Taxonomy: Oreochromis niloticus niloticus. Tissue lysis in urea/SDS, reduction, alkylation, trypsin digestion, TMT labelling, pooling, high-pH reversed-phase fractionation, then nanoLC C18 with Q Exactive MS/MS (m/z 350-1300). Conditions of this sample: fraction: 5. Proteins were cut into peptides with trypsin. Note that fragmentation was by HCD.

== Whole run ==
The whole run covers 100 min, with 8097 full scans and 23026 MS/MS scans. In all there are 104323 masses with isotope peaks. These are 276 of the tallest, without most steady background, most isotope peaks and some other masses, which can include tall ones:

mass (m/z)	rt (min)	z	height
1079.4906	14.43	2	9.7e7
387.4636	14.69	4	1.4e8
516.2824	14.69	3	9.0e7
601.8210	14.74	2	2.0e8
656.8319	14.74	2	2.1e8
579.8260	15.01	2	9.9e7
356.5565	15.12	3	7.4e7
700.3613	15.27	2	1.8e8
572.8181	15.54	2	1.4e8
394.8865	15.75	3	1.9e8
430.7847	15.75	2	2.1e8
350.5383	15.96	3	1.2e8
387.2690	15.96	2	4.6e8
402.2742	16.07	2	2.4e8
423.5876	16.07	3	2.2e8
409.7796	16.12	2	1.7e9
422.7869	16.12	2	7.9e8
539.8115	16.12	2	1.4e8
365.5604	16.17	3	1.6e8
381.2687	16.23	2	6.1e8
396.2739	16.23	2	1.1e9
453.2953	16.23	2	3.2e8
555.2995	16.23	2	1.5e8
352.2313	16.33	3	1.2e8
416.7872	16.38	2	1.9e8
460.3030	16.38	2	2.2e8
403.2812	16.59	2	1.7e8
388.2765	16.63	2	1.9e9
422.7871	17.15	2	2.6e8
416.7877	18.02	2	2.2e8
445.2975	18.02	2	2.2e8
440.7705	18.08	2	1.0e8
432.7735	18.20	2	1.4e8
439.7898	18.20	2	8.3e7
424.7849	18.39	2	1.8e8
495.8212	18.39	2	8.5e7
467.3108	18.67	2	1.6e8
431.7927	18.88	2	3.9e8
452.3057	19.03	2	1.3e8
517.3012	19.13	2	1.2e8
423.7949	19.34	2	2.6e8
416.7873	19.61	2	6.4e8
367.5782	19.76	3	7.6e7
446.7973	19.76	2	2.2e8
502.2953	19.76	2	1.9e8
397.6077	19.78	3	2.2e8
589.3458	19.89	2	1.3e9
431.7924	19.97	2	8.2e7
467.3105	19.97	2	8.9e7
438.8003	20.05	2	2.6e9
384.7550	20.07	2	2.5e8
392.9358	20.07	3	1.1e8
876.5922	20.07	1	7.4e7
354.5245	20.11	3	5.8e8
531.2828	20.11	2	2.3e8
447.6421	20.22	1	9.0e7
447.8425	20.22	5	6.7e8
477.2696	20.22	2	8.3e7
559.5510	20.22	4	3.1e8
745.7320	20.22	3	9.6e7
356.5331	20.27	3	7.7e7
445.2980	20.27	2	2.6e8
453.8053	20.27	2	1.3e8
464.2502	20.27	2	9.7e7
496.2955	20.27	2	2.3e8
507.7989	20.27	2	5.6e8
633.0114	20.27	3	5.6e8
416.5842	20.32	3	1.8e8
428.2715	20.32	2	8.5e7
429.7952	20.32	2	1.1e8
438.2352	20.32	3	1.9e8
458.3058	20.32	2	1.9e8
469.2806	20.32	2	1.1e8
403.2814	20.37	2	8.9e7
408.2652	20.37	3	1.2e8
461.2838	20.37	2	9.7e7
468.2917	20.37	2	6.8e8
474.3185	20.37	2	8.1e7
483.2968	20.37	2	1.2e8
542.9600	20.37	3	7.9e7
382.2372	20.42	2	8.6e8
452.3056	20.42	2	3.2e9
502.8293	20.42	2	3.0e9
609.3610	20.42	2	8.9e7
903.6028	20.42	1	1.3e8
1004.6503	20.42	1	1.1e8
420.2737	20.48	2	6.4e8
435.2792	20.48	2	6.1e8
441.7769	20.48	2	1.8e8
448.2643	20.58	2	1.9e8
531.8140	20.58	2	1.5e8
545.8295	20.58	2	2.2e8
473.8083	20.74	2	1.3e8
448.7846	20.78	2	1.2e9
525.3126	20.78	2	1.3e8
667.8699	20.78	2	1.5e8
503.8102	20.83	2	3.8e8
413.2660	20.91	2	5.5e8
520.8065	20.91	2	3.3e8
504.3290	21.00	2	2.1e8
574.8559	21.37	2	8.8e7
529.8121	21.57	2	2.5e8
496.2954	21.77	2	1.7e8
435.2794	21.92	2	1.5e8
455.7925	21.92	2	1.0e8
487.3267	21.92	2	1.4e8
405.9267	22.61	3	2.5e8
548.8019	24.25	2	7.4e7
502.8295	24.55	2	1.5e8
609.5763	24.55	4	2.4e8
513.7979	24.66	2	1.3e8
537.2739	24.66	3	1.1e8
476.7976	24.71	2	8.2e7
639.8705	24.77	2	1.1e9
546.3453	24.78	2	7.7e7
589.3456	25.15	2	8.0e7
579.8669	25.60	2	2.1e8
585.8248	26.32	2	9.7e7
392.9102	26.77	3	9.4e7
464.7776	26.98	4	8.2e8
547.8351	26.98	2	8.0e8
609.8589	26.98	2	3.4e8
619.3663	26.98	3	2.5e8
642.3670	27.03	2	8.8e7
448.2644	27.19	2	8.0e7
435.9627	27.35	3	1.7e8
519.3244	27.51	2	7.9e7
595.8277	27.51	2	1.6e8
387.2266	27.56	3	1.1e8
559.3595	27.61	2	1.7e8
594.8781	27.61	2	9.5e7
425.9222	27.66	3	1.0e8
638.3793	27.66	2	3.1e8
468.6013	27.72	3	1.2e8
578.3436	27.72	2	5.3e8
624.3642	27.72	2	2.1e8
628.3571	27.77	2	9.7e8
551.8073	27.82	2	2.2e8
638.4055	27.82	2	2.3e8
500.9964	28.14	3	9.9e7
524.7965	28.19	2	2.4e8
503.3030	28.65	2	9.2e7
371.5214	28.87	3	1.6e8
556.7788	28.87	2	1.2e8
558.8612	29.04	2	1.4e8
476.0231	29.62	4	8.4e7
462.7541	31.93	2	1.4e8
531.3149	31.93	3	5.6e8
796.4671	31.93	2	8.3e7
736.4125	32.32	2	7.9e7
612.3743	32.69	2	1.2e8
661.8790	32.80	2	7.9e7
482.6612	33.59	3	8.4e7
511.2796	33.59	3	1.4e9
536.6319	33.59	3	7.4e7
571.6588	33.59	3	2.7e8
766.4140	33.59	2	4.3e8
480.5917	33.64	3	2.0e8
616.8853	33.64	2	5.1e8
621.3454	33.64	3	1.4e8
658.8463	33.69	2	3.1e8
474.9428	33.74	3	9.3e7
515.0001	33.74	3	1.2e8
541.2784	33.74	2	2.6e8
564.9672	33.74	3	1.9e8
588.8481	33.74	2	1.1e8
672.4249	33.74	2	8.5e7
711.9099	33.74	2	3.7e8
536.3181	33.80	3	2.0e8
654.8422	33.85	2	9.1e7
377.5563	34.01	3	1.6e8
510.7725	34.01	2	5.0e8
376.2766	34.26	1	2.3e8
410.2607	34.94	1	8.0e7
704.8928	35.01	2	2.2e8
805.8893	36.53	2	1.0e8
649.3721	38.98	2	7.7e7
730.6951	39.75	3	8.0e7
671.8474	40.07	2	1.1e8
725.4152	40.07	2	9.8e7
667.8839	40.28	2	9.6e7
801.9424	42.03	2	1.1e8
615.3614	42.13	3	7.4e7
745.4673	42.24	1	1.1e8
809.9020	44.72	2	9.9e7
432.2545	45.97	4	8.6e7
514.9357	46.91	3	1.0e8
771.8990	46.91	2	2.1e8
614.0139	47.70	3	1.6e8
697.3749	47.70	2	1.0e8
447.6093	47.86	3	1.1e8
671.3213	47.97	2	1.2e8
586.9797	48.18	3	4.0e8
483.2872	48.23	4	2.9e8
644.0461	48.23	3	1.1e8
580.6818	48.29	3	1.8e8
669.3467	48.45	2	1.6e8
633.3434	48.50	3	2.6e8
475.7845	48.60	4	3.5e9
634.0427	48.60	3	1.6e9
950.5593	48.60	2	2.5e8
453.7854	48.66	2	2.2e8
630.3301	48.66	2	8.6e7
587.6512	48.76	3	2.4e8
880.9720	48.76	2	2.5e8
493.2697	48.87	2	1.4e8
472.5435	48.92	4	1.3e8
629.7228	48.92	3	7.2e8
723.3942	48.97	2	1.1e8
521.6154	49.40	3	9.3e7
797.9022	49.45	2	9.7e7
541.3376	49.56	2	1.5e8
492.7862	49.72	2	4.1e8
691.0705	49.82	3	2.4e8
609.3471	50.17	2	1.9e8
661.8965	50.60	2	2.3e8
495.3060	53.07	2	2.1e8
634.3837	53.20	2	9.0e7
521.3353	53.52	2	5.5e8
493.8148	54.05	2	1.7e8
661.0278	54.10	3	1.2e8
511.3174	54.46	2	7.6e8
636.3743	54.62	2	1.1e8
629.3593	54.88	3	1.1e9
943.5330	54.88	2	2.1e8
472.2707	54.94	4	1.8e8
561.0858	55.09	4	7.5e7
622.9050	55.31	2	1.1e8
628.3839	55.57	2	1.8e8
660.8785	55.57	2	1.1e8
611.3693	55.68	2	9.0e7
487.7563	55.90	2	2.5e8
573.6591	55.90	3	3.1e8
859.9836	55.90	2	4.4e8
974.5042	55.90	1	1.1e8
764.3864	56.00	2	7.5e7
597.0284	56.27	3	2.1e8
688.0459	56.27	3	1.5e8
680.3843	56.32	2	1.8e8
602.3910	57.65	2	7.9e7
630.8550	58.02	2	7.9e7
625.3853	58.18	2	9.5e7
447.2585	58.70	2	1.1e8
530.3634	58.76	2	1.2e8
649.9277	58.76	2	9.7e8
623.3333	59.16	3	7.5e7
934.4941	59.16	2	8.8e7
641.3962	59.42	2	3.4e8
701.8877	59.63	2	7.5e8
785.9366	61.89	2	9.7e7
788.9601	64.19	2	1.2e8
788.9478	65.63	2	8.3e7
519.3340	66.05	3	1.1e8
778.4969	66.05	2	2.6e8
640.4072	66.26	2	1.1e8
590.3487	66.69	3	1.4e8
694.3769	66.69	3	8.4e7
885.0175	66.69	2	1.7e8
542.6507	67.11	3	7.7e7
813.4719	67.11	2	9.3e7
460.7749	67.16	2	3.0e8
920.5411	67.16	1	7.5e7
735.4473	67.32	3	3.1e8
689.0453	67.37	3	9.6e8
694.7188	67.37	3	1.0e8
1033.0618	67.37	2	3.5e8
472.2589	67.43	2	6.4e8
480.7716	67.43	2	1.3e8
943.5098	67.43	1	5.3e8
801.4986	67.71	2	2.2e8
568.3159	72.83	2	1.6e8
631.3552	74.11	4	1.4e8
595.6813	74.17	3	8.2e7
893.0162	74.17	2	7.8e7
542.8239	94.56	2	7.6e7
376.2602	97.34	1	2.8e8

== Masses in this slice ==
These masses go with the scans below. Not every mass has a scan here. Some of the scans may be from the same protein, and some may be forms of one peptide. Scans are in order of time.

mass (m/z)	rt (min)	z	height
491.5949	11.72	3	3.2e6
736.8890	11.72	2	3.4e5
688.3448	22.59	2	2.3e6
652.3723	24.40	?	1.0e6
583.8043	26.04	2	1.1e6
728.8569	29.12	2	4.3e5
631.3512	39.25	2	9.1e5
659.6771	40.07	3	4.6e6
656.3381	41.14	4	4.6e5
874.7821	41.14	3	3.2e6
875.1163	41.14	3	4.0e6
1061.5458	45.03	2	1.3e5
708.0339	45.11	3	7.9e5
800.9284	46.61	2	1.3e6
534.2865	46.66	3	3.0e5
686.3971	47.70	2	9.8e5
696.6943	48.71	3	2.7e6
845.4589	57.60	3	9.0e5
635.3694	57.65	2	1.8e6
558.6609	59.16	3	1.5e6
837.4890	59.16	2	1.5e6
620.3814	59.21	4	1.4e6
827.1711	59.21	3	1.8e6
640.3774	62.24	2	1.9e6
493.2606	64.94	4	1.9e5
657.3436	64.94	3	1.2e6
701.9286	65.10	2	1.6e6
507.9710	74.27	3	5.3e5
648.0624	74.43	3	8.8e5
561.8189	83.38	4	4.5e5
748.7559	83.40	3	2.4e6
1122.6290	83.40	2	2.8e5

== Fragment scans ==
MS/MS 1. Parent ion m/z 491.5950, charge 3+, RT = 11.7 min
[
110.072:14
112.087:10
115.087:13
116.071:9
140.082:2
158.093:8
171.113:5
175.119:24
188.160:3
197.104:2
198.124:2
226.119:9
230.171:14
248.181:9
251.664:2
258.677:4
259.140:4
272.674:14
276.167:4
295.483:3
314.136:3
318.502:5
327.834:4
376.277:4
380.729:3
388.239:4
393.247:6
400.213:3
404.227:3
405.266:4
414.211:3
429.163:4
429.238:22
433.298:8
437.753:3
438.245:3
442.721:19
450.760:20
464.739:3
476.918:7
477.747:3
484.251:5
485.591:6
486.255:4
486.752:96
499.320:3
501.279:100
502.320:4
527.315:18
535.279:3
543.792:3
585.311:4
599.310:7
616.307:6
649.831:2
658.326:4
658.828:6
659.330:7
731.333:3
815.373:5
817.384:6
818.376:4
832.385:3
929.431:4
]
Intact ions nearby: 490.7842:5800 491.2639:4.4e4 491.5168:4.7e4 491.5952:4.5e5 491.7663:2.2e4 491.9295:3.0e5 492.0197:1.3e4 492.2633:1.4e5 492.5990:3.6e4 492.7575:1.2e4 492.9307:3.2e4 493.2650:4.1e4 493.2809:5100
Best candidate: [TMT6plex]-TGRPTDDPQTR
Reliability: 99%
Assigned peaks: imm(R-NH3) at 112.09, y1-NH3+ at 158.09, y1+ at 175.12, int(PQ-CO) at 198.12, int(PQ) at 226.12, intact tag at 230.17, y2-NH3+ at 259.14, b3++ at 272.67, y2+ at 276.17, int(PTD) at 314.14, b2+ at 388.24, y3+ at 404.23, int(PTDD) at 429.16, b6++ at 429.24, b7-H2O++ at 477.75, y4-NH3+ at 484.25, precursor-H2O+++ at 485.59, b7++ at 486.75, y4+ at 501.28, b3-NH3+ at 527.32, b8++ at 535.28, b9++ at 599.31, y5+ at 616.31, b10++ at 649.83, y6+ at 731.33, y7+ at 832.39, y8+ at 929.43

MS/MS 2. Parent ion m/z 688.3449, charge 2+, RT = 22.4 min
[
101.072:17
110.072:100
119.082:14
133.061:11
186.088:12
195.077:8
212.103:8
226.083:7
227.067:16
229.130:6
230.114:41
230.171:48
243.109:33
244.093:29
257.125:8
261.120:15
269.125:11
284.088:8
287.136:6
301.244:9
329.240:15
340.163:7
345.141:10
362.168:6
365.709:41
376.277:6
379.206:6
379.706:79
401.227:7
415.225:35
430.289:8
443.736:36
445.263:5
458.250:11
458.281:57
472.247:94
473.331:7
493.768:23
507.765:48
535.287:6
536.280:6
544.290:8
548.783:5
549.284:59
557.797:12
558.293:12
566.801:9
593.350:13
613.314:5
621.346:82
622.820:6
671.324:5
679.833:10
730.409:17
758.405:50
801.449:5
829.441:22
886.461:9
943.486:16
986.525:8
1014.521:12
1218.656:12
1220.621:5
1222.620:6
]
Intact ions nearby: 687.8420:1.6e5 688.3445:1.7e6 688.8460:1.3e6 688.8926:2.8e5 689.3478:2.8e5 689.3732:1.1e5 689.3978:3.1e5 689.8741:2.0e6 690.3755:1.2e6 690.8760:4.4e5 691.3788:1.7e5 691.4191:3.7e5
Best candidate: [TMT6plex]-VEYHAGGATQN
Reliability: 99%
Assigned peaks: imm(Q) at 101.07, imm(H) at 110.07, y1+ at 133.06, int(AGG) at 186.09, int(TQ-H2O) at 212.10, int(TQ) at 230.11, intact tag at 230.17, y2-H2O+ at 243.11, y2-NH3+ at 244.09, int(AGGA) at 257.13, y2+ at 261.12, int(GGAT) at 287.14, a1+ at 301.24, b1+ at 329.24, y3-NH3+ at 345.14, y3+ at 362.17, b5++ at 415.23, a2+ at 430.29, b6++ at 443.74, b2+ at 458.28, b7++ at 472.25, b8++ at 507.77, b9-H2O++ at 549.28, b9++ at 558.29, a3+ at 593.35, b10-H2O++ at 613.31, b3+ at 621.35, precursor-NH3++ at 679.83, a4+ at 730.41, b4+ at 758.41, a5+ at 801.45, b5+ at 829.44, b6+ at 886.46, b7+ at 943.49, a8+ at 986.53, b8+ at 1014.52

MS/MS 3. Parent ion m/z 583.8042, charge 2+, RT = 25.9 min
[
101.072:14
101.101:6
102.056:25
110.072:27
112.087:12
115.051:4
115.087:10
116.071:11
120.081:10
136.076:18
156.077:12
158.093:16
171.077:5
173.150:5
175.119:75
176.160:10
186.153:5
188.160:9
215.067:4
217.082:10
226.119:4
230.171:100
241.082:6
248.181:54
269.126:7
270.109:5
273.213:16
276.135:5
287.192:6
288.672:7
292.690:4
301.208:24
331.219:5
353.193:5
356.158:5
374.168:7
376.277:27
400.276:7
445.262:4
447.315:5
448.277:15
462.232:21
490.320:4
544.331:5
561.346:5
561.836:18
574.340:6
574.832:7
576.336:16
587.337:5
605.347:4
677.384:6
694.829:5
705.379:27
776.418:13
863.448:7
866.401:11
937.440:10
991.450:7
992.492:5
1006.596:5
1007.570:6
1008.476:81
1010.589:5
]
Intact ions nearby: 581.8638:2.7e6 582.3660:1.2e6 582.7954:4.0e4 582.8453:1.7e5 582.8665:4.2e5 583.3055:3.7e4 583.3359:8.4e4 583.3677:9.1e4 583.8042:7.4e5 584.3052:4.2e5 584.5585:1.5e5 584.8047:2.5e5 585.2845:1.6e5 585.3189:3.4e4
Best candidate: [TMT6plex]-AFQEASER
Reliability: 99%
Assigned peaks: imm(Q) at 101.07, imm(E) at 102.06, imm(R-NH3) at 112.09, imm(F) at 120.08, y1-NH3+ at 158.09, y1+ at 175.12, intact tag at 230.17, a1+ at 273.21, b1+ at 301.21, y3-NH3+ at 374.17, b2+ at 448.28, y4+ at 462.23, b3+ at 576.34, a4+ at 677.38, b4+ at 705.38, b5+ at 776.42, b6+ at 863.45, y7+ at 866.40, b7+ at 992.49

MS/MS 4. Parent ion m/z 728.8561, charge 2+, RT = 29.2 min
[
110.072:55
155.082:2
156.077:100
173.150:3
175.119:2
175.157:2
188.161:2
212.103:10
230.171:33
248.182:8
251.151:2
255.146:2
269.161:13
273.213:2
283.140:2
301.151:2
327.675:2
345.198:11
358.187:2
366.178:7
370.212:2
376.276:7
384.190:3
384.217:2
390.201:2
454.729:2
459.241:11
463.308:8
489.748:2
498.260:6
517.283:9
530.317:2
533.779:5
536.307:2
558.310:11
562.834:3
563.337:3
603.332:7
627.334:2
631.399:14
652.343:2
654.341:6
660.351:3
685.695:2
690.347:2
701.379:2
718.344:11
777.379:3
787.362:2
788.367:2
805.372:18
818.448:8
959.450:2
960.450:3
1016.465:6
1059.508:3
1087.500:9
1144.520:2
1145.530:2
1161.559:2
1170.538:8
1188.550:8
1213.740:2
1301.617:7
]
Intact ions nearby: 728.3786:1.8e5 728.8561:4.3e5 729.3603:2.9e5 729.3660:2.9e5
Best candidate: [TMT6plex]-DNVC[Carbamidomethyl]SPGGATIH
Reliability: 99%
Assigned peaks: imm(H) at 110.07, int(PG) at 155.08, y1+ at 156.08, int(PGG) at 212.10, intact tag at 230.17, y2-H2O+ at 251.15, y2+ at 269.16, int(PGGA) at 283.14, b1+ at 345.20, y3+ at 370.21, int(PGGAT) at 384.19, b2+ at 459.24, y5+ at 498.26, a3+ at 530.32, b3+ at 558.31, y7+ at 652.34, a4+ at 690.35, b4+ at 718.34, a5+ at 777.38, b5-H2O+ at 787.36, b5+ at 805.37, b7+ at 959.45, b7+ iso1 at 960.45, b8+ at 1016.47, a9+ at 1059.51, b9+ at 1087.50, b10-H2O+ at 1170.54, b10+ at 1188.55, b11+ at 1301.62

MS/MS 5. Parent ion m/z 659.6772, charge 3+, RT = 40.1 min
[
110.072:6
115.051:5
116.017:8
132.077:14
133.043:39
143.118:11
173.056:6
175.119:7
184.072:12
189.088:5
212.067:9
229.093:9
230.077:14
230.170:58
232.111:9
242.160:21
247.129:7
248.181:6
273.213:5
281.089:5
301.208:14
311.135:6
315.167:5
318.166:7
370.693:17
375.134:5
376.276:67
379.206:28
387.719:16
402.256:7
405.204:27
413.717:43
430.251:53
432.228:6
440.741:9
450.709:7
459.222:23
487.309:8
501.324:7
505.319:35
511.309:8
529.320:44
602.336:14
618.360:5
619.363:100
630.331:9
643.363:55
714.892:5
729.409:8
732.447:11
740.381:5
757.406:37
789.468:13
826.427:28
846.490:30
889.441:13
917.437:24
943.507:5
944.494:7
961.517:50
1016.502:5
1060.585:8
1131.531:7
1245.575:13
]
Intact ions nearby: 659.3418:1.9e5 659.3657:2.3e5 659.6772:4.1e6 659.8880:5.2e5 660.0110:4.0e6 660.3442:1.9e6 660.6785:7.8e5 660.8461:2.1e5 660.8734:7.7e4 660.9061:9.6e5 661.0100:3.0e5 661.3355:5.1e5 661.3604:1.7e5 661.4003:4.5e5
Best candidate: [TMT6plex]-AEVNNC[Carbamidomethyl]VDGGINEK[TMT6plex]
Reliability: 99%
Assigned peaks: int(GG) at 115.05, imm(C(cam)) at 133.04, int(DG) at 173.06, int(NN) at 229.09, int(DGG) at 230.08, intact tag at 230.17, a1+ at 273.21, b1+ at 301.21, int(C[Carbamidomethyl]VD) at 375.13, y1+ at 376.28, a2+ at 402.26, b2+ at 430.25, y2-H2O+ at 487.31, a3+ at 501.32, y2+ at 505.32, b3-H2O+ at 511.31, b3+ at 529.32, y3-NH3+ at 602.34, y3+ at 619.36, b4+ at 643.36, a5+ at 729.41, y4+ at 732.45, b5-NH3+ at 740.38, b5+ at 757.41, y5+ at 789.47, y6+ at 846.49, a6+ at 889.44, b6+ at 917.44, y7-H2O+ at 943.51, y7-NH3+ at 944.49, y7+ at 961.52, b7+ at 1016.50, y8+ at 1060.59, b8+ at 1131.53, b10+ at 1245.58

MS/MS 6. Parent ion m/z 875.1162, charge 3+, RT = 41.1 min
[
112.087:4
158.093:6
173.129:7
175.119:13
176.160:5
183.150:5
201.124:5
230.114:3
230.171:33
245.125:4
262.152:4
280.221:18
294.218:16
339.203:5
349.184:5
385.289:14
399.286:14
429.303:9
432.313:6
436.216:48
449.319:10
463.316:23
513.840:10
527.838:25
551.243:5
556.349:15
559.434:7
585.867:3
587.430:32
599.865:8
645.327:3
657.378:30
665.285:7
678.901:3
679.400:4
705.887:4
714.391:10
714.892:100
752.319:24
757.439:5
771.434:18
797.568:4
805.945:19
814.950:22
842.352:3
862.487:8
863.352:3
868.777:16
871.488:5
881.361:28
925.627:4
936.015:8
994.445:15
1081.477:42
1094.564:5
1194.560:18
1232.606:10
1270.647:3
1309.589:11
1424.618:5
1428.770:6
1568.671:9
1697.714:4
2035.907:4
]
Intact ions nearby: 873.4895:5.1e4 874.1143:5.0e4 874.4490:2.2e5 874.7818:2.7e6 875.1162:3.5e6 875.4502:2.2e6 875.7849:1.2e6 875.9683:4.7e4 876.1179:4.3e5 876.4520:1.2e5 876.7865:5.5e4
Best candidate: [TMT6plex]-K[TMT6plex]PIQEGSDDISIESNDSSSR via the M+1 peak
Reliability: 99%
Assigned peaks: imm(R-NH3) at 112.09, y1-NH3+ at 158.09, int(IS-CO) at 173.13, y1+ at 175.12, int(IS) at 201.12, intact tag at 230.17, y2-NH3+ at 245.13, y2+ at 262.15, b1++ at 294.22, int(PIQ) at 339.20, y3+ at 349.18, b3++ at 399.29, y4+ at 436.22, b4++ at 463.32, b5++ at 527.84, y5+ at 551.24, b6++ at 556.35, a1+ at 559.43, b1+ at 587.43, b7++ at 599.87, b8++ at 657.38, y6+ at 665.29, b9-H2O++ at 705.89, b9++ at 714.89, y7+ at 752.32, b10++ at 771.43, b3+ at 797.57, b11-H2O++ at 805.95, b11++ at 814.95, b12-H2O++ at 862.49, y8-H2O+ at 863.35, precursor-H2O+++ at 868.78, b12++ at 871.49, y8+ at 881.36, b4+ at 925.63, b13++ at 936.02, y9+ at 994.45, y10+ at 1081.48, y11+ at 1194.56, y12+ at 1309.59, y13+ at 1424.62, b9+ at 1428.77, y15+ at 1568.67, y16+ at 1697.71, y19+ at 2035.91

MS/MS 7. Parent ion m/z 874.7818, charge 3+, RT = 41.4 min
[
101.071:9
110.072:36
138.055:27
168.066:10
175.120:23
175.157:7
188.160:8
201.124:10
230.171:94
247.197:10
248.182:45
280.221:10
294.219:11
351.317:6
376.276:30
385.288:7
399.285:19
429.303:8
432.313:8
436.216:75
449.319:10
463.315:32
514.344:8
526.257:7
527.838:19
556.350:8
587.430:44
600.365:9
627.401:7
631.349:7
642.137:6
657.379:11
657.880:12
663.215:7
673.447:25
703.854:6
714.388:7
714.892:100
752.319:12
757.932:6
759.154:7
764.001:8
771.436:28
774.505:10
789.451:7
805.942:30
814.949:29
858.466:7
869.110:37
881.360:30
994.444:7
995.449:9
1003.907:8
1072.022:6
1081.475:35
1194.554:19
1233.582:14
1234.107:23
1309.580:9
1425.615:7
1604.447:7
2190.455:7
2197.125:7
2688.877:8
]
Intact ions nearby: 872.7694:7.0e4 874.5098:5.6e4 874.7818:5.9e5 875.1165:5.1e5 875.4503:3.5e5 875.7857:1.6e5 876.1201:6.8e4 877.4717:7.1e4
Best candidate: [TMT6plex]-K[TMT6plex]PIQEGSDDISIESNDSSSR
Reliability: 99%
Assigned peaks: imm(Q) at 101.07, y1+ at 175.12, int(IS) at 201.12, intact tag at 230.17, b1++ at 294.22, b3++ at 399.29, y4+ at 436.22, b4++ at 463.32, b5++ at 527.84, b6++ at 556.35, b1+ at 587.43, b8++ at 657.38, b8++ iso1 at 657.88, b9++ at 714.89, y7+ at 752.32, b10++ at 771.44, b11-H2O++ at 805.94, b11++ at 814.95, precursor-NH3+++ at 869.11, y8+ at 881.36, y9+ at 994.44, y9+ iso1 at 995.45, y10+ at 1081.48, y11+ at 1194.55, y12+ at 1309.58

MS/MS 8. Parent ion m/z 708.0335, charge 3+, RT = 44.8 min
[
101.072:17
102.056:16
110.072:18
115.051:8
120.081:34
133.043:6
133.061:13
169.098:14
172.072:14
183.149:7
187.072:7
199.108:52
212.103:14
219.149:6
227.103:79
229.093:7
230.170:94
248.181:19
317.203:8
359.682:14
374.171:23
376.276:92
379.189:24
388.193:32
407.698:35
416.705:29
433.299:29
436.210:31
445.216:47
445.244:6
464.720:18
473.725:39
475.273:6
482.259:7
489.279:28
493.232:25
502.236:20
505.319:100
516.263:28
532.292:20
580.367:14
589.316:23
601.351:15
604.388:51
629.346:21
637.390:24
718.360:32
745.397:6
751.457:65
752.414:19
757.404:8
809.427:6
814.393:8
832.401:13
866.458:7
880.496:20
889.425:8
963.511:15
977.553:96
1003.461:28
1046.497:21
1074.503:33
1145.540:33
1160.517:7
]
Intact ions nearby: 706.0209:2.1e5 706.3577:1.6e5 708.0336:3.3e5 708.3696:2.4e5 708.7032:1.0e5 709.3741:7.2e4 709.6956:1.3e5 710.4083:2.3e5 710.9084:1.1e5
Best candidate: [TMT6plex]-STGGGEGGGGGAAPEFVEK[TMT6plex]
Reliability: 99%
Assigned peaks: imm(E) at 102.06, int(GG) at 115.05, imm(F) at 120.08, int(AP) at 169.10, int(GGG) at 172.07, int(GE) at 187.07, int(PE-CO) at 199.11, int(PE) at 227.10, int(GGGG) at 229.09, intact tag at 230.17, b1+ at 317.20, int(PEF) at 374.17, y1+ at 376.28, b3+ at 475.27, y6++ at 489.28, y2+ at 505.32, b4+ at 532.29, b5+ at 589.32, y3+ at 604.39, b6+ at 718.36, y4+ at 751.46, b8-H2O+ at 814.39, b8+ at 832.40, y5+ at 880.50, b9+ at 889.43, y6+ at 977.55, b11+ at 1003.46, b12+ at 1074.50, b13+ at 1145.54

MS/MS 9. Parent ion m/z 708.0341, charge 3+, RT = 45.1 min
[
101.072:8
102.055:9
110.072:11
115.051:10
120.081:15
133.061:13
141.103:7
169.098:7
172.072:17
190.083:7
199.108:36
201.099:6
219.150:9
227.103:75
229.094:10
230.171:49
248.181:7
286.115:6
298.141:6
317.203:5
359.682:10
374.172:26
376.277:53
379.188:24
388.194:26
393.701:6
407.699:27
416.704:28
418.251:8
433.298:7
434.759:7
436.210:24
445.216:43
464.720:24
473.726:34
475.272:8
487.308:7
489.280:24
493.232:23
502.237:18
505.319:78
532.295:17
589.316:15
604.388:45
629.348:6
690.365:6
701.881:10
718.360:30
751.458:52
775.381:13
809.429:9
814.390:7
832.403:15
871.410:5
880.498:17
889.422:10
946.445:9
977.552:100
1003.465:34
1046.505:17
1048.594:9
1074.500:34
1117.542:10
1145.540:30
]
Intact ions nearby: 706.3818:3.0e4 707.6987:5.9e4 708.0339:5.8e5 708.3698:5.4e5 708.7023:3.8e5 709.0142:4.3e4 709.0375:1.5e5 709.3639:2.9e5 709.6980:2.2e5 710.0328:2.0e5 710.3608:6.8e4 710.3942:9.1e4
Same precursor as scan 8 and at about the same time. Shared peaks include that scan's b13+, y1+, y2+, y3+, y4+, y5+, y6+ and y6++.
Best candidate: [TMT6plex]-STGGGEGGGGGAAPEFVEK[TMT6plex]
Reliability: 99%
Assigned peaks: imm(E) at 102.06, int(GG) at 115.05, imm(F) at 120.08, int(AP-CO) at 141.10, int(AP) at 169.10, int(GGG) at 172.07, int(PE-CO) at 199.11, int(PE) at 227.10, int(GGGG) at 229.09, intact tag at 230.17, int(APE) at 298.14, b1+ at 317.20, int(PEF) at 374.17, y1+ at 376.28, b2+ at 418.25, b3+ at 475.27, y2-H2O+ at 487.31, y6++ at 489.28, y2+ at 505.32, b4+ at 532.30, b5+ at 589.32, y3+ at 604.39, a6+ at 690.37, b6+ at 718.36, y4+ at 751.46, b7+ at 775.38, b8-H2O+ at 814.39, b8+ at 832.40, b9-H2O+ at 871.41, y5+ at 880.50, b9+ at 889.42, b10+ at 946.45, y6+ at 977.55, b11+ at 1003.47, a12+ at 1046.51, y7+ at 1048.59, b12+ at 1074.50, a13+ at 1117.54, b13+ at 1145.54

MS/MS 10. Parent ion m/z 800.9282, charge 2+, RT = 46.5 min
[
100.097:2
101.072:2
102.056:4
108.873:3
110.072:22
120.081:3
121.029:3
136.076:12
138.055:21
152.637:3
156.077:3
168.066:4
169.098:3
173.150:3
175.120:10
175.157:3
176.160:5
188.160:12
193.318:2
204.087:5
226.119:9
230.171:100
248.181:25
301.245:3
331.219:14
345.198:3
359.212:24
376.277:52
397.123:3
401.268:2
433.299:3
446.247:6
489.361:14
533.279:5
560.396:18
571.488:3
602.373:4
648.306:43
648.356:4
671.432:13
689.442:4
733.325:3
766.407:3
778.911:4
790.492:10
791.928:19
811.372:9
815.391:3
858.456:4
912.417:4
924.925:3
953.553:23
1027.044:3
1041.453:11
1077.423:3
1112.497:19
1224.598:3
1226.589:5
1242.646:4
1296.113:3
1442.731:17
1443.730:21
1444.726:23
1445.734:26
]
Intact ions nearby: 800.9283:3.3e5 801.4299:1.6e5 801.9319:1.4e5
Best candidate: [TMT6plex]-ESSDYTEALK[TMT6plex]
Reliability: 99%
Assigned peaks: imm(E) at 102.06, imm(Y) at 136.08, intact tag at 230.17, a1+ at 331.22, b1+ at 359.21, y1+ at 376.28, b2+ at 446.25, y2+ at 489.36, b3+ at 533.28, y3+ at 560.40, b4+ at 648.31, y4-H2O+ at 671.43, y4+ at 689.44, y5+ at 790.49, precursor-H2O++ at 791.93, b5+ at 811.37, b6+ at 912.42, y6+ at 953.55, b7+ at 1041.45, b8+ at 1112.50, y9+ at 1242.65

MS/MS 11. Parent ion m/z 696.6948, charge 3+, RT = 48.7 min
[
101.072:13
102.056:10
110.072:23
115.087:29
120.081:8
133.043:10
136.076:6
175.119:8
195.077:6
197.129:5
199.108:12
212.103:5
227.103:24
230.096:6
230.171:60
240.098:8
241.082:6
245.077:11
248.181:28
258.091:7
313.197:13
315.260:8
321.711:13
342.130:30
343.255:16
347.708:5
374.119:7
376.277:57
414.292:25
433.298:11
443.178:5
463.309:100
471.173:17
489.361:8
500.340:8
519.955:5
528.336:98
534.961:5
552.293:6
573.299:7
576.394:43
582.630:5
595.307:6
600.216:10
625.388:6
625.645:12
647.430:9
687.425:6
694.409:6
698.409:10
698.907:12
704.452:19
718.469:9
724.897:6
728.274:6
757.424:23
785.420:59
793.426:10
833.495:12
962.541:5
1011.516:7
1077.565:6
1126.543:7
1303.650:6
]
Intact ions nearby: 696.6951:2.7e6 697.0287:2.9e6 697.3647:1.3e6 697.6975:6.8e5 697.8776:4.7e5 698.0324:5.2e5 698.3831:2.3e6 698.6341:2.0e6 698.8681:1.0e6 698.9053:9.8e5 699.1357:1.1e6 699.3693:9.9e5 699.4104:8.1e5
Best candidate: [TMT6plex]-LANPC[Carbamidomethyl]PEDEEQLSK[TMT6plex]
Reliability: 99%
Assigned peaks: imm(Q) at 101.07, imm(E) at 102.06, imm(C(cam)) at 133.04, int(PE-CO) at 199.11, int(NP) at 212.10, int(PE) at 227.10, int(PC[Carbamidomethyl]-CO) at 230.10, intact tag at 230.17, int(ED) at 245.08, int(PC[Carbamidomethyl]) at 258.09, a1+ at 315.26, int(PED) at 342.13, b1+ at 343.26, int(EDE) at 374.12, y1+ at 376.28, b2+ at 414.29, y2+ at 463.31, int(PEDE) at 471.17, a3+ at 500.34, b3+ at 528.34, y3+ at 576.39, int(PEDEE) at 600.22, b4+ at 625.39, y4-NH3+ at 687.43, y4+ at 704.45, int(PEDEEQ) at 728.27, a5+ at 757.42, b5+ at 785.42, y5+ at 833.50, y6+ at 962.54, b7+ at 1011.52, y7+ at 1077.57, b8+ at 1126.54, y9+ at 1303.65

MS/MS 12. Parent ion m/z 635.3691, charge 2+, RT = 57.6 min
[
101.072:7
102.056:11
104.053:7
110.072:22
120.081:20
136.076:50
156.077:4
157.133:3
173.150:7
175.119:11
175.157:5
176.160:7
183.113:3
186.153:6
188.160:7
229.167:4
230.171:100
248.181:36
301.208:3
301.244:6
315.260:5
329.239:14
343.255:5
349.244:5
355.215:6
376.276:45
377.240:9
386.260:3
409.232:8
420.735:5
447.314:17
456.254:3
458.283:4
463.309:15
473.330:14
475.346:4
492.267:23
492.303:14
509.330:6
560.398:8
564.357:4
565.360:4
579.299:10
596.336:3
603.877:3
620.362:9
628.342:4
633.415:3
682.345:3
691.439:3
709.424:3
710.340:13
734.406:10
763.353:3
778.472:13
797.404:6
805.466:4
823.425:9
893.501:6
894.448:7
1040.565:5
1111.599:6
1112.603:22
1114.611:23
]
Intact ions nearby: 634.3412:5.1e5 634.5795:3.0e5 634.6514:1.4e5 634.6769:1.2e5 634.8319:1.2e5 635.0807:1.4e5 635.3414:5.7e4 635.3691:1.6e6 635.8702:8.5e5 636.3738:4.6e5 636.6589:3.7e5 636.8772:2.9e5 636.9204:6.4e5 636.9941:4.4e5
Best candidate: [TMT6plex]-FDSMIAK[TMT6plex]
Reliability: 99%
Assigned peaks: imm(M) at 104.05, imm(F) at 120.08, intact tag at 230.17, a1+ at 349.24, y1+ at 376.28, b1+ at 377.24, y2+ at 447.31, b2+ at 492.27, y3+ at 560.40, b3+ at 579.30, a4+ at 682.35, y4+ at 691.44, b4+ at 710.34, y5+ at 778.47, b5+ at 823.43, y6+ at 893.50

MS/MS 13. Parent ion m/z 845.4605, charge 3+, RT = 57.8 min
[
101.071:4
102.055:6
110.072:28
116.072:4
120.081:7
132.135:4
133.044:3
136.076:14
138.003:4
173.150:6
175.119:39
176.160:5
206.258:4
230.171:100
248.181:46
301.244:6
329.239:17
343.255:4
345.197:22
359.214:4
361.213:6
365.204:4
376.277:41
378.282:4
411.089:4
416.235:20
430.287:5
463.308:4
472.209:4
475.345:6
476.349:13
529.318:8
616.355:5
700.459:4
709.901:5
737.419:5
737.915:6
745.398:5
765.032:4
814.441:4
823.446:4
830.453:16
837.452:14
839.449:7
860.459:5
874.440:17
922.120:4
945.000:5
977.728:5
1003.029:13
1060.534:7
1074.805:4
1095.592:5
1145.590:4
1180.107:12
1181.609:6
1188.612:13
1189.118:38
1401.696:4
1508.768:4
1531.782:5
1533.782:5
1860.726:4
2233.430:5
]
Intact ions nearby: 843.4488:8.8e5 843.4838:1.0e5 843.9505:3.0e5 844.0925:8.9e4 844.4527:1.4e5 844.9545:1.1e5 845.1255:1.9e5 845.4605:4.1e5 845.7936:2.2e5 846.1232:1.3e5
Best candidate: [TMT6plex]-DALSEEEIK[TMT6plex]AETNTLQQR via the M+1 peak
Reliability: 99%
Assigned peaks: imm(Q) at 101.07, imm(E) at 102.06, y1+ at 175.12, intact tag at 230.17, b1+ at 345.20, b2+ at 416.24, b3+ at 529.32, b4+ at 616.36, b9++ at 737.42, b9++ iso1 at 737.92, b5+ at 745.40, y12++ at 830.45, b11++ at 837.45, precursor-NH3+++ at 839.45, y7+ at 860.46, b6+ at 874.44, b13++ at 945.00, y15++ at 1003.03, y9+ at 1060.53, b17++ at 1180.11

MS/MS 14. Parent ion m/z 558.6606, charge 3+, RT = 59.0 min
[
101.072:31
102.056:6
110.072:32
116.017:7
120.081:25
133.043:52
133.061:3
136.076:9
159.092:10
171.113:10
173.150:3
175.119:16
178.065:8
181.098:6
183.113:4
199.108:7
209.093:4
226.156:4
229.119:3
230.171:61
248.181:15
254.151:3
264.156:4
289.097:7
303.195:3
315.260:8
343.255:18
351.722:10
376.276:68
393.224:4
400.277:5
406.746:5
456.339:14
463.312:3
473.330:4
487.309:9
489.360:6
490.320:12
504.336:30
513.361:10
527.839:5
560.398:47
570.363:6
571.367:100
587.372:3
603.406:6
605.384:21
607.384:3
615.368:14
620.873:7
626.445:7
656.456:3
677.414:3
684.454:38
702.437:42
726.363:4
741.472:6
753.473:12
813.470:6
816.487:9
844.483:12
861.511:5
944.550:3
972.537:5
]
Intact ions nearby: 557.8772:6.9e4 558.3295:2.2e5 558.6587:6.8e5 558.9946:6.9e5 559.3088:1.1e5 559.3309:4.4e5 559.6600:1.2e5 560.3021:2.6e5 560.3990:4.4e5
Best candidate: [TMT6plex]-LIDLC[Carbamidomethyl]QPTQK[TMT6plex]
Reliability: 99%
Assigned peaks: imm(Q) at 101.07, imm(C(cam)) at 133.04, int(PT-CO) at 171.11, int(PT-H2O) at 181.10, int(PT) at 199.11, int(ID) at 229.12, intact tag at 230.17, int(C[Carbamidomethyl]Q) at 289.10, y3++ at 303.20, a1+ at 315.26, b1+ at 343.26, y4++ at 351.72, y1+ at 376.28, y5-H2O++ at 406.75, b2+ at 456.34, y2-NH3+ at 487.31, y2+ at 504.34, b3+ at 571.37, y3-H2O+ at 587.37, y3+ at 605.38, a4+ at 656.46, b4+ at 684.45, y4+ at 702.44, y5-NH3+ at 813.47, a5+ at 816.49, b5+ at 844.48, a6+ at 944.55, b6+ at 972.54

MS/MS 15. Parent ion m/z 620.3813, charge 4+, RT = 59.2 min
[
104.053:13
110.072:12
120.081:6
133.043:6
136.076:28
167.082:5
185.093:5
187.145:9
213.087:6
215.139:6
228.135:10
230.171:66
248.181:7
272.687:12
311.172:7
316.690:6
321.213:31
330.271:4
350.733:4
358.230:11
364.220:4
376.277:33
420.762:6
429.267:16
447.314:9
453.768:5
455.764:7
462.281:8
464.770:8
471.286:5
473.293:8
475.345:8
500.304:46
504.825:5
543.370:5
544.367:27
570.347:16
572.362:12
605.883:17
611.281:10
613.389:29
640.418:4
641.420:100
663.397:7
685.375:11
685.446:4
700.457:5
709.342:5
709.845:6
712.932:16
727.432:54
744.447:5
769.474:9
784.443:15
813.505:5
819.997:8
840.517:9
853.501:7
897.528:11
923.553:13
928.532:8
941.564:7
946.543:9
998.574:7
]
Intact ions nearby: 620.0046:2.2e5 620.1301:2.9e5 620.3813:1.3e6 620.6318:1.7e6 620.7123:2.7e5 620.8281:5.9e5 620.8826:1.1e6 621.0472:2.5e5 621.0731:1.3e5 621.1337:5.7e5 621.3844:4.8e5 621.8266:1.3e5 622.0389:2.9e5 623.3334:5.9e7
Best candidate: [TMT6plex]-QAALNLTIVDK[TMT6plex]PDPPAK[TMT6plex]
Reliability: 99%
Assigned peaks: int(PD-CO) at 185.09, int(LT-CO) at 187.15, int(PD) at 213.09, int(LT) at 215.14, int(LN) at 228.14, intact tag at 230.17, y3++ at 272.69, y4++ at 321.21, b1+ at 358.23, y1+ at 376.28, b2+ at 429.27, y2+ at 447.31, int(DK[TMT6plex]) at 473.29, b3+ at 500.30, y3+ at 544.37, int(DK[TMT6plex]P) at 570.35, int(VDK[TMT6plex]) at 572.36, y7++ at 605.88, b4+ at 613.39, y4+ at 641.42, y8++ at 663.40, int(DK[TMT6plex]PD) at 685.38, int(IVDK[TMT6plex]) at 685.45, y9++ at 712.93, b5+ at 727.43, y10++ at 769.47, b11++ at 813.51, y11++ at 820.00, b6+ at 840.52, y6+ at 853.50, b7-H2O+ at 923.55, b7+ at 941.56

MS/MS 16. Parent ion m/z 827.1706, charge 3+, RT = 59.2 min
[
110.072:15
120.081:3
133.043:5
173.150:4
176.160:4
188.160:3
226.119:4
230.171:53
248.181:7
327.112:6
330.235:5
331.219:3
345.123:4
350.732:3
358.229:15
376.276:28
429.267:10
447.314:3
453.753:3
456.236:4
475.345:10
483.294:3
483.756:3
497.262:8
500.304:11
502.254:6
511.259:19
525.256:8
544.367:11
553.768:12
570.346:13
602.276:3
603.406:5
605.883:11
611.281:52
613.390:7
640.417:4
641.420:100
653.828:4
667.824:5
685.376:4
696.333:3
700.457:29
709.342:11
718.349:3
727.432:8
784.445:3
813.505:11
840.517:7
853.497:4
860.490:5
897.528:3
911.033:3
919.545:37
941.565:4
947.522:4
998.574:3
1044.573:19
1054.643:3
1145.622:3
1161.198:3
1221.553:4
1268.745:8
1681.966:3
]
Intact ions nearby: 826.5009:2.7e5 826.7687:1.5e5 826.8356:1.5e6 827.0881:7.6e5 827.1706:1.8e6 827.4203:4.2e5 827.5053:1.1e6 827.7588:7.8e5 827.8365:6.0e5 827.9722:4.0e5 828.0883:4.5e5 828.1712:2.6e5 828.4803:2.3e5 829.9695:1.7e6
Best candidate: [TMT6plex]-QAALNLTIVDK[TMT6plex]PDPPAK[TMT6plex] via the M+1 peak
Reliability: 99%
Assigned peaks: intact tag at 230.17, a1+ at 330.24, b1+ at 358.23, y1+ at 376.28, b2+ at 429.27, y2+ at 447.31, b3+ at 500.30, y3+ at 544.37, int(DK[TMT6plex]P) at 570.35, y7++ at 605.88, b4+ at 613.39, y4+ at 641.42, int(DK[TMT6plex]PD) at 685.38, b5+ at 727.43, b11++ at 813.51, b6+ at 840.52, y6+ at 853.50, b13-NH3++ at 911.03, b13++ at 919.55, b7+ at 941.57, b8+ at 1054.64, b10+ at 1268.75

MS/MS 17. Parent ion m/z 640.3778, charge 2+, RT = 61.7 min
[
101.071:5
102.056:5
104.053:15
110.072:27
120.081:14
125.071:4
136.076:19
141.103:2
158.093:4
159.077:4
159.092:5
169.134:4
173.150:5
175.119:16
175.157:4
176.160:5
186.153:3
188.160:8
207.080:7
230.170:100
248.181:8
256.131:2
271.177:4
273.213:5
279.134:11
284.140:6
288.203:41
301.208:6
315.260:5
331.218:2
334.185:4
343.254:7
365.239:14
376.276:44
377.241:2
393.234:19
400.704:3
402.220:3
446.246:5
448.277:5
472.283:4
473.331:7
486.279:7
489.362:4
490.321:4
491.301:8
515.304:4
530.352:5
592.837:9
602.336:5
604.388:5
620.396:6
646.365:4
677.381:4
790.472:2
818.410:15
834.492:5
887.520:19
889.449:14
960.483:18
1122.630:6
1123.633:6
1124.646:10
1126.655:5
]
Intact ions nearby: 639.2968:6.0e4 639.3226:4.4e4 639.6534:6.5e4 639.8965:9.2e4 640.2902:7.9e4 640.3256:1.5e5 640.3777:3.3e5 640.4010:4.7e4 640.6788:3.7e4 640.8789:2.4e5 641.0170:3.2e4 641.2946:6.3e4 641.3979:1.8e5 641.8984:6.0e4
Best candidate: unknown

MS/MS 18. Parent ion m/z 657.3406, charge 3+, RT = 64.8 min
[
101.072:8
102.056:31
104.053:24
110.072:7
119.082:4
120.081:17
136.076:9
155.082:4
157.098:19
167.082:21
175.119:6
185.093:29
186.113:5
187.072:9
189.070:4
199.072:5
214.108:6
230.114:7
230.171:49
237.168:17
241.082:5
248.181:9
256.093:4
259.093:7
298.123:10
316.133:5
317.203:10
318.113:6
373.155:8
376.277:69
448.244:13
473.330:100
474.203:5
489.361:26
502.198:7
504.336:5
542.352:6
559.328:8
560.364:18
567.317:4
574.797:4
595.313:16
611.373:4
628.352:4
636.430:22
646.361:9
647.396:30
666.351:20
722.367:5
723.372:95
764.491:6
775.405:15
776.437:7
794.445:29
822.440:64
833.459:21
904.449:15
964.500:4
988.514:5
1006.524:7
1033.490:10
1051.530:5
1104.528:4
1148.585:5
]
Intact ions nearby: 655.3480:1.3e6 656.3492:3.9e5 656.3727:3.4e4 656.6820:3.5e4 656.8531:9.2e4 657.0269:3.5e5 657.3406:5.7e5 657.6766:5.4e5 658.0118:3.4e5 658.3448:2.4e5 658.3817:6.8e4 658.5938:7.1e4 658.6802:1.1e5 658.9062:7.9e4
Best candidate: [TMT6plex]-SMFAGVPSMGESSPK[TMT6plex]
Reliability: 99%
Assigned peaks: imm(E) at 102.06, imm(M) at 104.05, imm(F) at 120.08, int(GV) at 157.10, int(PS-H2O) at 167.08, int(PS) at 185.09, int(GE) at 187.07, int(MG) at 189.07, intact tag at 230.17, y2++ at 237.17, int(PSM-H2O) at 298.12, int(PSM) at 316.13, b1+ at 317.20, int(MGE) at 318.11, int(PSMG) at 373.16, y1+ at 376.28, b2+ at 448.24, y2+ at 473.33, int(PSMGE) at 502.20, y3-H2O+ at 542.35, y3+ at 560.36, a3+ at 567.32, y9++ at 574.80, b3+ at 595.31, y4+ at 647.40, b4+ at 666.35, b5+ at 723.37, y5+ at 776.44, a6+ at 794.45, b6+ at 822.44, y6+ at 833.46, y7+ at 964.50, b8-H2O+ at 988.51, b8+ at 1006.52, y8+ at 1051.53, y9+ at 1148.59

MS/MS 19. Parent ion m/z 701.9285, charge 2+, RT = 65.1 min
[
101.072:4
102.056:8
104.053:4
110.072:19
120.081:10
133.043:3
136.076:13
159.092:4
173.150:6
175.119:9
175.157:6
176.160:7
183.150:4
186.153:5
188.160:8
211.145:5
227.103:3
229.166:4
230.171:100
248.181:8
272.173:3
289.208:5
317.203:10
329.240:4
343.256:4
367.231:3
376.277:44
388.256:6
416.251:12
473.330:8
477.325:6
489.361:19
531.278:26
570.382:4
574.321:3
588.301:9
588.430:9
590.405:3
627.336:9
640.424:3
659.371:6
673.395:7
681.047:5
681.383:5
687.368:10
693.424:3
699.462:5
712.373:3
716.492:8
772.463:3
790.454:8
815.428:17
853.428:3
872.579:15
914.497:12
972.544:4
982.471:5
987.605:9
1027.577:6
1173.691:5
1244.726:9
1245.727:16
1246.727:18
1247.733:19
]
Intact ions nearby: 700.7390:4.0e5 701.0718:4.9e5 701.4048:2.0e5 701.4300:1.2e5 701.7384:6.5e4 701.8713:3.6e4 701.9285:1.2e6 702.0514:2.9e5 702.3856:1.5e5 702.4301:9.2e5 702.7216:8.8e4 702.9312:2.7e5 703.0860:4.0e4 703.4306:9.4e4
Best candidate: [TMT6plex]-WDGVQVLK[TMT6plex]
Reliability: 99%
Assigned peaks: imm(Q) at 101.07, imm(W) at 159.09, intact tag at 230.17, y1+ at 376.28, a1+ at 388.26, b1+ at 416.25, y2+ at 489.36, b2+ at 531.28, b3+ at 588.30, y3+ at 588.43, a4+ at 659.37, b4+ at 687.37, y4-NH3+ at 699.46, y4+ at 716.49, b5+ at 815.43, y6+ at 872.58, b6+ at 914.50, y7+ at 987.61, b7+ at 1027.58

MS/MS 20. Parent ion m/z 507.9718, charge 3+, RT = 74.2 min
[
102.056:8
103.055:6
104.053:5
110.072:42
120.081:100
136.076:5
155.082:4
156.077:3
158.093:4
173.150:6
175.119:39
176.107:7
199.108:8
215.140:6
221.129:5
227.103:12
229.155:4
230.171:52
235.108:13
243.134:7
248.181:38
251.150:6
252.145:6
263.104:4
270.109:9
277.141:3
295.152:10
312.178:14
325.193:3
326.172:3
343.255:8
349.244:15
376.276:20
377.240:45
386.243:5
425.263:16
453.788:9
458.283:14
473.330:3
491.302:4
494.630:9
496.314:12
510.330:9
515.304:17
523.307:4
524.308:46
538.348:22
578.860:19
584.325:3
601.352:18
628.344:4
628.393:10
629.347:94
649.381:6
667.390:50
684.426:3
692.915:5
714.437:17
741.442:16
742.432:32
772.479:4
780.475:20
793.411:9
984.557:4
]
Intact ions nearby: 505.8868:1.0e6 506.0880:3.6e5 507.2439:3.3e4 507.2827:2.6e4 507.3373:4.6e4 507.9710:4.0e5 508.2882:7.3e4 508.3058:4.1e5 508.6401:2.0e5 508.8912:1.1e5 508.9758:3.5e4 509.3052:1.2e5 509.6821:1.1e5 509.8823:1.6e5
Best candidate: [TMT6plex]-LDGNIIELLHR
Reliability: 99%
Assigned peaks: imm(E) at 102.06, imm(H) at 110.07, y1-NH3+ at 158.09, y1+ at 175.12, int(IE-CO) at 215.14, intact tag at 230.17, int(IE) at 243.13, int(LH) at 251.15, y2-NH3+ at 295.15, y2+ at 312.18, y5-H2O++ at 325.19, b1+ at 343.26, y3+ at 425.26, b2+ at 458.28, b3+ at 515.30, y4+ at 538.35, a4+ at 601.35, b4+ at 629.35, y5-H2O+ at 649.38, y5+ at 667.39, a5+ at 714.44, b5+ at 742.43, y6+ at 780.48, b7+ at 984.56

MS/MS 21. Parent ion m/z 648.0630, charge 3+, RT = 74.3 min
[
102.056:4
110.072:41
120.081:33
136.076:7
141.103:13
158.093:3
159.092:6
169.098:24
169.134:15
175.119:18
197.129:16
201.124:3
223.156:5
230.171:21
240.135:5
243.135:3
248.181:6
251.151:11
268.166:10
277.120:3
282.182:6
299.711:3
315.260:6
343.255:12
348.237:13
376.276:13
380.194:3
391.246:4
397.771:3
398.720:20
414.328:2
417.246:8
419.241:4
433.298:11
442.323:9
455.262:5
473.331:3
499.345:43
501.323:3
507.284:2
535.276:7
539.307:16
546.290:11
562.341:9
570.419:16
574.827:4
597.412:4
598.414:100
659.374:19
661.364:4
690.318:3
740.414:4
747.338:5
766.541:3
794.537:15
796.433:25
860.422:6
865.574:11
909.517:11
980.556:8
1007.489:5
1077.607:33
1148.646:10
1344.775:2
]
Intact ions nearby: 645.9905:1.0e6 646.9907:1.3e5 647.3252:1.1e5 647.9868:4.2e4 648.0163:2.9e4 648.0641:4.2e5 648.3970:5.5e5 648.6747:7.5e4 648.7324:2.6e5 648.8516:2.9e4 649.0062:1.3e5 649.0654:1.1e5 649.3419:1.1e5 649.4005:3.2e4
Best candidate: [TMT6plex]-LVGVPVAPALHLELER
Reliability: 99%
Assigned peaks: imm(E) at 102.06, imm(H) at 110.07, int(AP-CO) at 141.10, y1-NH3+ at 158.09, int(AP) at 169.10, int(VP-CO) at 169.13, y1+ at 175.12, int(VP) at 197.13, int(LH-CO) at 223.16, intact tag at 230.17, int(APA) at 240.14, int(LE) at 243.14, int(LH) at 251.15, int(PVA) at 268.17, int(PAL) at 282.18, a1+ at 315.26, b1+ at 343.26, int(HLE) at 380.19, y6++ at 398.72, a2+ at 414.33, y3+ at 417.25, int(PALH) at 419.24, b2+ at 442.32, y7++ at 455.26, b3+ at 499.35, y9++ at 539.31, y4+ at 546.29, a4+ at 570.42, y10++ at 574.83, b4+ at 598.41, y5+ at 659.37, int(PALHLE) at 661.36, a6+ at 766.54, b6+ at 794.54, y6+ at 796.43, b7+ at 865.57, y7+ at 909.52, y8+ at 980.56, y9+ at 1077.61, y10+ at 1148.65, y12+ at 1344.78

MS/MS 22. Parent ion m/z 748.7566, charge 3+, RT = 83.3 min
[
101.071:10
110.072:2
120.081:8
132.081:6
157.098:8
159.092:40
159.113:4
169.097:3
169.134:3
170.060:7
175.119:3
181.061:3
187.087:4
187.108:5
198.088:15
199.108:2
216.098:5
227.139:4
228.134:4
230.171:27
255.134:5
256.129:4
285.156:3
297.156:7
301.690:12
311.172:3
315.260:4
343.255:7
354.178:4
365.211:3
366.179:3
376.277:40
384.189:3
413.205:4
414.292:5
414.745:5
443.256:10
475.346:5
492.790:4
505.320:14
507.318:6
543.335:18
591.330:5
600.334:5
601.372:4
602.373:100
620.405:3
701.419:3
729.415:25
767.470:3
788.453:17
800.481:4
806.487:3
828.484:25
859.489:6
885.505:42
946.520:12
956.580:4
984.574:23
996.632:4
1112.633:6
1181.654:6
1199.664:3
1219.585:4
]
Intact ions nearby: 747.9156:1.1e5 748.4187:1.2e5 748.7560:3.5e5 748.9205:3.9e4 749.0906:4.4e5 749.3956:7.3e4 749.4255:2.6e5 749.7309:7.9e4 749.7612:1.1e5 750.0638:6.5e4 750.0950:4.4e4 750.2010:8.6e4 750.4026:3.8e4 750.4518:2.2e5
Best candidate: [TMT6plex]-LAEWVGVQSVSAWPEK[TMT6plex]
Reliability: 99%
Assigned peaks: imm(Q) at 101.07, int(VG) at 157.10, imm(W) at 159.09, int(SV-CO) at 159.11, int(SV-H2O) at 169.10, int(SV) at 187.11, int(QS-H2O) at 198.09, int(QS) at 216.10, int(VQ) at 228.13, intact tag at 230.17, int(GVQ) at 285.16, y3++ at 301.69, a1+ at 315.26, b1+ at 343.26, y1+ at 376.28, b2+ at 414.29, y2+ at 505.32, b3+ at 543.34, y3+ at 602.37, a4+ at 701.42, b4+ at 729.42, y4+ at 788.45, b5+ at 828.48, y5+ at 859.49, b6+ at 885.51, y6+ at 946.52, a7+ at 956.58, b7+ at 984.57, b8+ at 1112.63, b9-H2O+ at 1181.65, b9+ at 1199.66

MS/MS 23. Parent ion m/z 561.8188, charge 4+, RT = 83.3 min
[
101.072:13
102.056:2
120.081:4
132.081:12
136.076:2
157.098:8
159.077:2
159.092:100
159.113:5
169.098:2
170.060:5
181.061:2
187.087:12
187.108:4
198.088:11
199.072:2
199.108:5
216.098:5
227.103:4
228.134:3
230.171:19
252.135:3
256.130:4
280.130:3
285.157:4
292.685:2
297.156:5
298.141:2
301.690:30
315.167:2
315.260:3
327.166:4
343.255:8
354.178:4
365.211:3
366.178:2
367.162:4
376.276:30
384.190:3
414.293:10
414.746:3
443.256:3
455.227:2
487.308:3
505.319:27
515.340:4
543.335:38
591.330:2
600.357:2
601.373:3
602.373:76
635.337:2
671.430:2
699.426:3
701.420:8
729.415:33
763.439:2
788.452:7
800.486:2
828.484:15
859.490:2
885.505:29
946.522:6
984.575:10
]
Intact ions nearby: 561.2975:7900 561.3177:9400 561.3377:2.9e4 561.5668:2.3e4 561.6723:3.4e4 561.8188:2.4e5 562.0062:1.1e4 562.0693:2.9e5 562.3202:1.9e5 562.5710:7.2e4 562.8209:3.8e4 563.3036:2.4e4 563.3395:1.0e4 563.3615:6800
The same neutral mass as scan 22, at another charge and at about the same time. The peaks in common include scan 22's b7+, y1+, y2+, y3+, y3++, y4+, y5+ and y6+.
Best candidate: [TMT6plex]-LAEWVGVQSVSAWPEK[TMT6plex]
Reliability: 99%
Assigned peaks: imm(Q) at 101.07, imm(E) at 102.06, int(VG) at 157.10, int(SA) at 159.08, imm(W) at 159.09, int(SV-CO) at 159.11, int(SV-H2O) at 169.10, int(SV) at 187.11, int(QS-H2O) at 198.09, int(PE-CO) at 199.11, int(QS) at 216.10, int(PE) at 227.10, int(VQ) at 228.13, intact tag at 230.17, int(GVQ) at 285.16, y3-H2O++ at 292.69, int(VQS-H2O) at 297.16, y3++ at 301.69, int(VQS) at 315.17, a1+ at 315.26, b1+ at 343.26, y1+ at 376.28, b2+ at 414.29, y2-H2O+ at 487.31, y2+ at 505.32, a3+ at 515.34, b3+ at 543.34, y3+ at 602.37, a4+ at 701.42, b4+ at 729.42, y4+ at 788.45, a5+ at 800.49, b5+ at 828.48, y5+ at 859.49, b6+ at 885.51, y6+ at 946.52, b7+ at 984.58

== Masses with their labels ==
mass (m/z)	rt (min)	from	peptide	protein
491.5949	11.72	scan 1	[TMT6plex]-TGRPTDDPQTR	MYLK
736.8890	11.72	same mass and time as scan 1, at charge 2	[TMT6plex]-TGRPTDDPQTR	MYLK
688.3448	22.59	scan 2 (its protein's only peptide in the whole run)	[TMT6plex]-VEYHAGGATQN	ADK (rests on one peptide)
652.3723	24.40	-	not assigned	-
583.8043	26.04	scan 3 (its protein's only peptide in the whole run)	[TMT6plex]-AFQEASER	Calsequestrin (A0A669B5T9) (rests on one peptide)
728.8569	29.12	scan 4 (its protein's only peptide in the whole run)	[TMT6plex]-DNVC[Carbamidomethyl]SPGGATIH	pycr1a (rests on one peptide)
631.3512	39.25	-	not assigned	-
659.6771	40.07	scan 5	[TMT6plex]-AEVNNC[Carbamidomethyl]VDGGINEK[TMT6plex]	MYLK
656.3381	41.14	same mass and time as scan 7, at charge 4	[TMT6plex]-K[TMT6plex]PIQEGSDDISIESNDSSSR	MYLK
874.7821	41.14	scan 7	[TMT6plex]-K[TMT6plex]PIQEGSDDISIESNDSSSR	MYLK
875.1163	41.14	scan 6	[TMT6plex]-K[TMT6plex]PIQEGSDDISIESNDSSSR via the M+1 peak	MYLK
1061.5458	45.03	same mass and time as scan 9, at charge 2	[TMT6plex]-STGGGEGGGGGAAPEFVEK[TMT6plex]	MYLK
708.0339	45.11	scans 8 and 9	[TMT6plex]-STGGGEGGGGGAAPEFVEK[TMT6plex]	MYLK
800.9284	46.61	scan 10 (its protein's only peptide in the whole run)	[TMT6plex]-ESSDYTEALK[TMT6plex]	NPC1 (rests on one peptide)
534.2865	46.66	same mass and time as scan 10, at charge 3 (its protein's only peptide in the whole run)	[TMT6plex]-ESSDYTEALK[TMT6plex]	NPC1 (rests on one peptide)
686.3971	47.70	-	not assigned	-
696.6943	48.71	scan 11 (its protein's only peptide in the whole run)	[TMT6plex]-LANPC[Carbamidomethyl]PEDEEQLSK[TMT6plex]	Carboxylic ester hydrolase (I3KBP9) (rests on one peptide)
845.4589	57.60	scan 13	[TMT6plex]-DALSEEEIK[TMT6plex]AETNTLQQR via the M+1 peak	SMC1A
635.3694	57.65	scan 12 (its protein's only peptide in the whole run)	[TMT6plex]-FDSMIAK[TMT6plex]	UNC13D (rests on one peptide)
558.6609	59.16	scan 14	[TMT6plex]-LIDLC[Carbamidomethyl]QPTQK[TMT6plex]	SMC1A
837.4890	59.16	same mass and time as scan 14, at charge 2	[TMT6plex]-LIDLC[Carbamidomethyl]QPTQK[TMT6plex]	SMC1A
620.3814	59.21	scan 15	[TMT6plex]-QAALNLTIVDK[TMT6plex]PDPPAK[TMT6plex]	MYLK
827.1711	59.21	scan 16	[TMT6plex]-QAALNLTIVDK[TMT6plex]PDPPAK[TMT6plex] via the M+1 peak	MYLK
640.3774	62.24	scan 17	not assigned	-
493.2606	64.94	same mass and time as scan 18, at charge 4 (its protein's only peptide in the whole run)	[TMT6plex]-SMFAGVPSMGESSPK[TMT6plex]	SURF4 (rests on one peptide)
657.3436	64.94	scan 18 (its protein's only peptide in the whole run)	[TMT6plex]-SMFAGVPSMGESSPK[TMT6plex]	SURF4 (rests on one peptide)
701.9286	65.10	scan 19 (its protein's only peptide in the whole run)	[TMT6plex]-WDGVQVLK[TMT6plex]	Class I histocompatibility antigen, F10 alpha chain (A0A669F3U6) (rests on one peptide)
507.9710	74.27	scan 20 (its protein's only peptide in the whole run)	[TMT6plex]-LDGNIIELLHR	NCAPG (rests on one peptide)
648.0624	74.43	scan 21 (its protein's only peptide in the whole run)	[TMT6plex]-LVGVPVAPALHLELER	SPTLC1 (rests on one peptide)
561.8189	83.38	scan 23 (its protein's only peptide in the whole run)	[TMT6plex]-LAEWVGVQSVSAWPEK[TMT6plex]	CNDP2 (rests on one peptide)
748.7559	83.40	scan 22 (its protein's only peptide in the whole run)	[TMT6plex]-LAEWVGVQSVSAWPEK[TMT6plex]	CNDP2 (rests on one peptide)
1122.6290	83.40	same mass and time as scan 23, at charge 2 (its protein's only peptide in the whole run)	[TMT6plex]-LAEWVGVQSVSAWPEK[TMT6plex]	CNDP2 (rests on one peptide)

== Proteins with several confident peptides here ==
- Scans 1, 5, 6, 7, 8, 9, 15 and 16: 5 peptides of Myosin light chain kinase, smooth muscle (MYLK, A0A669DNV4). These scans cover residues 256-266, 836-849, 851-869, 1032-1051 and 1077-1093 of its 1659 residues.
- Scans 13 and 14: 2 peptides of Structural maintenance of chromosomes protein (SMC1A, A0A669DX71). These scans cover residues 519-528 and 991-1008 of its 1231 residues.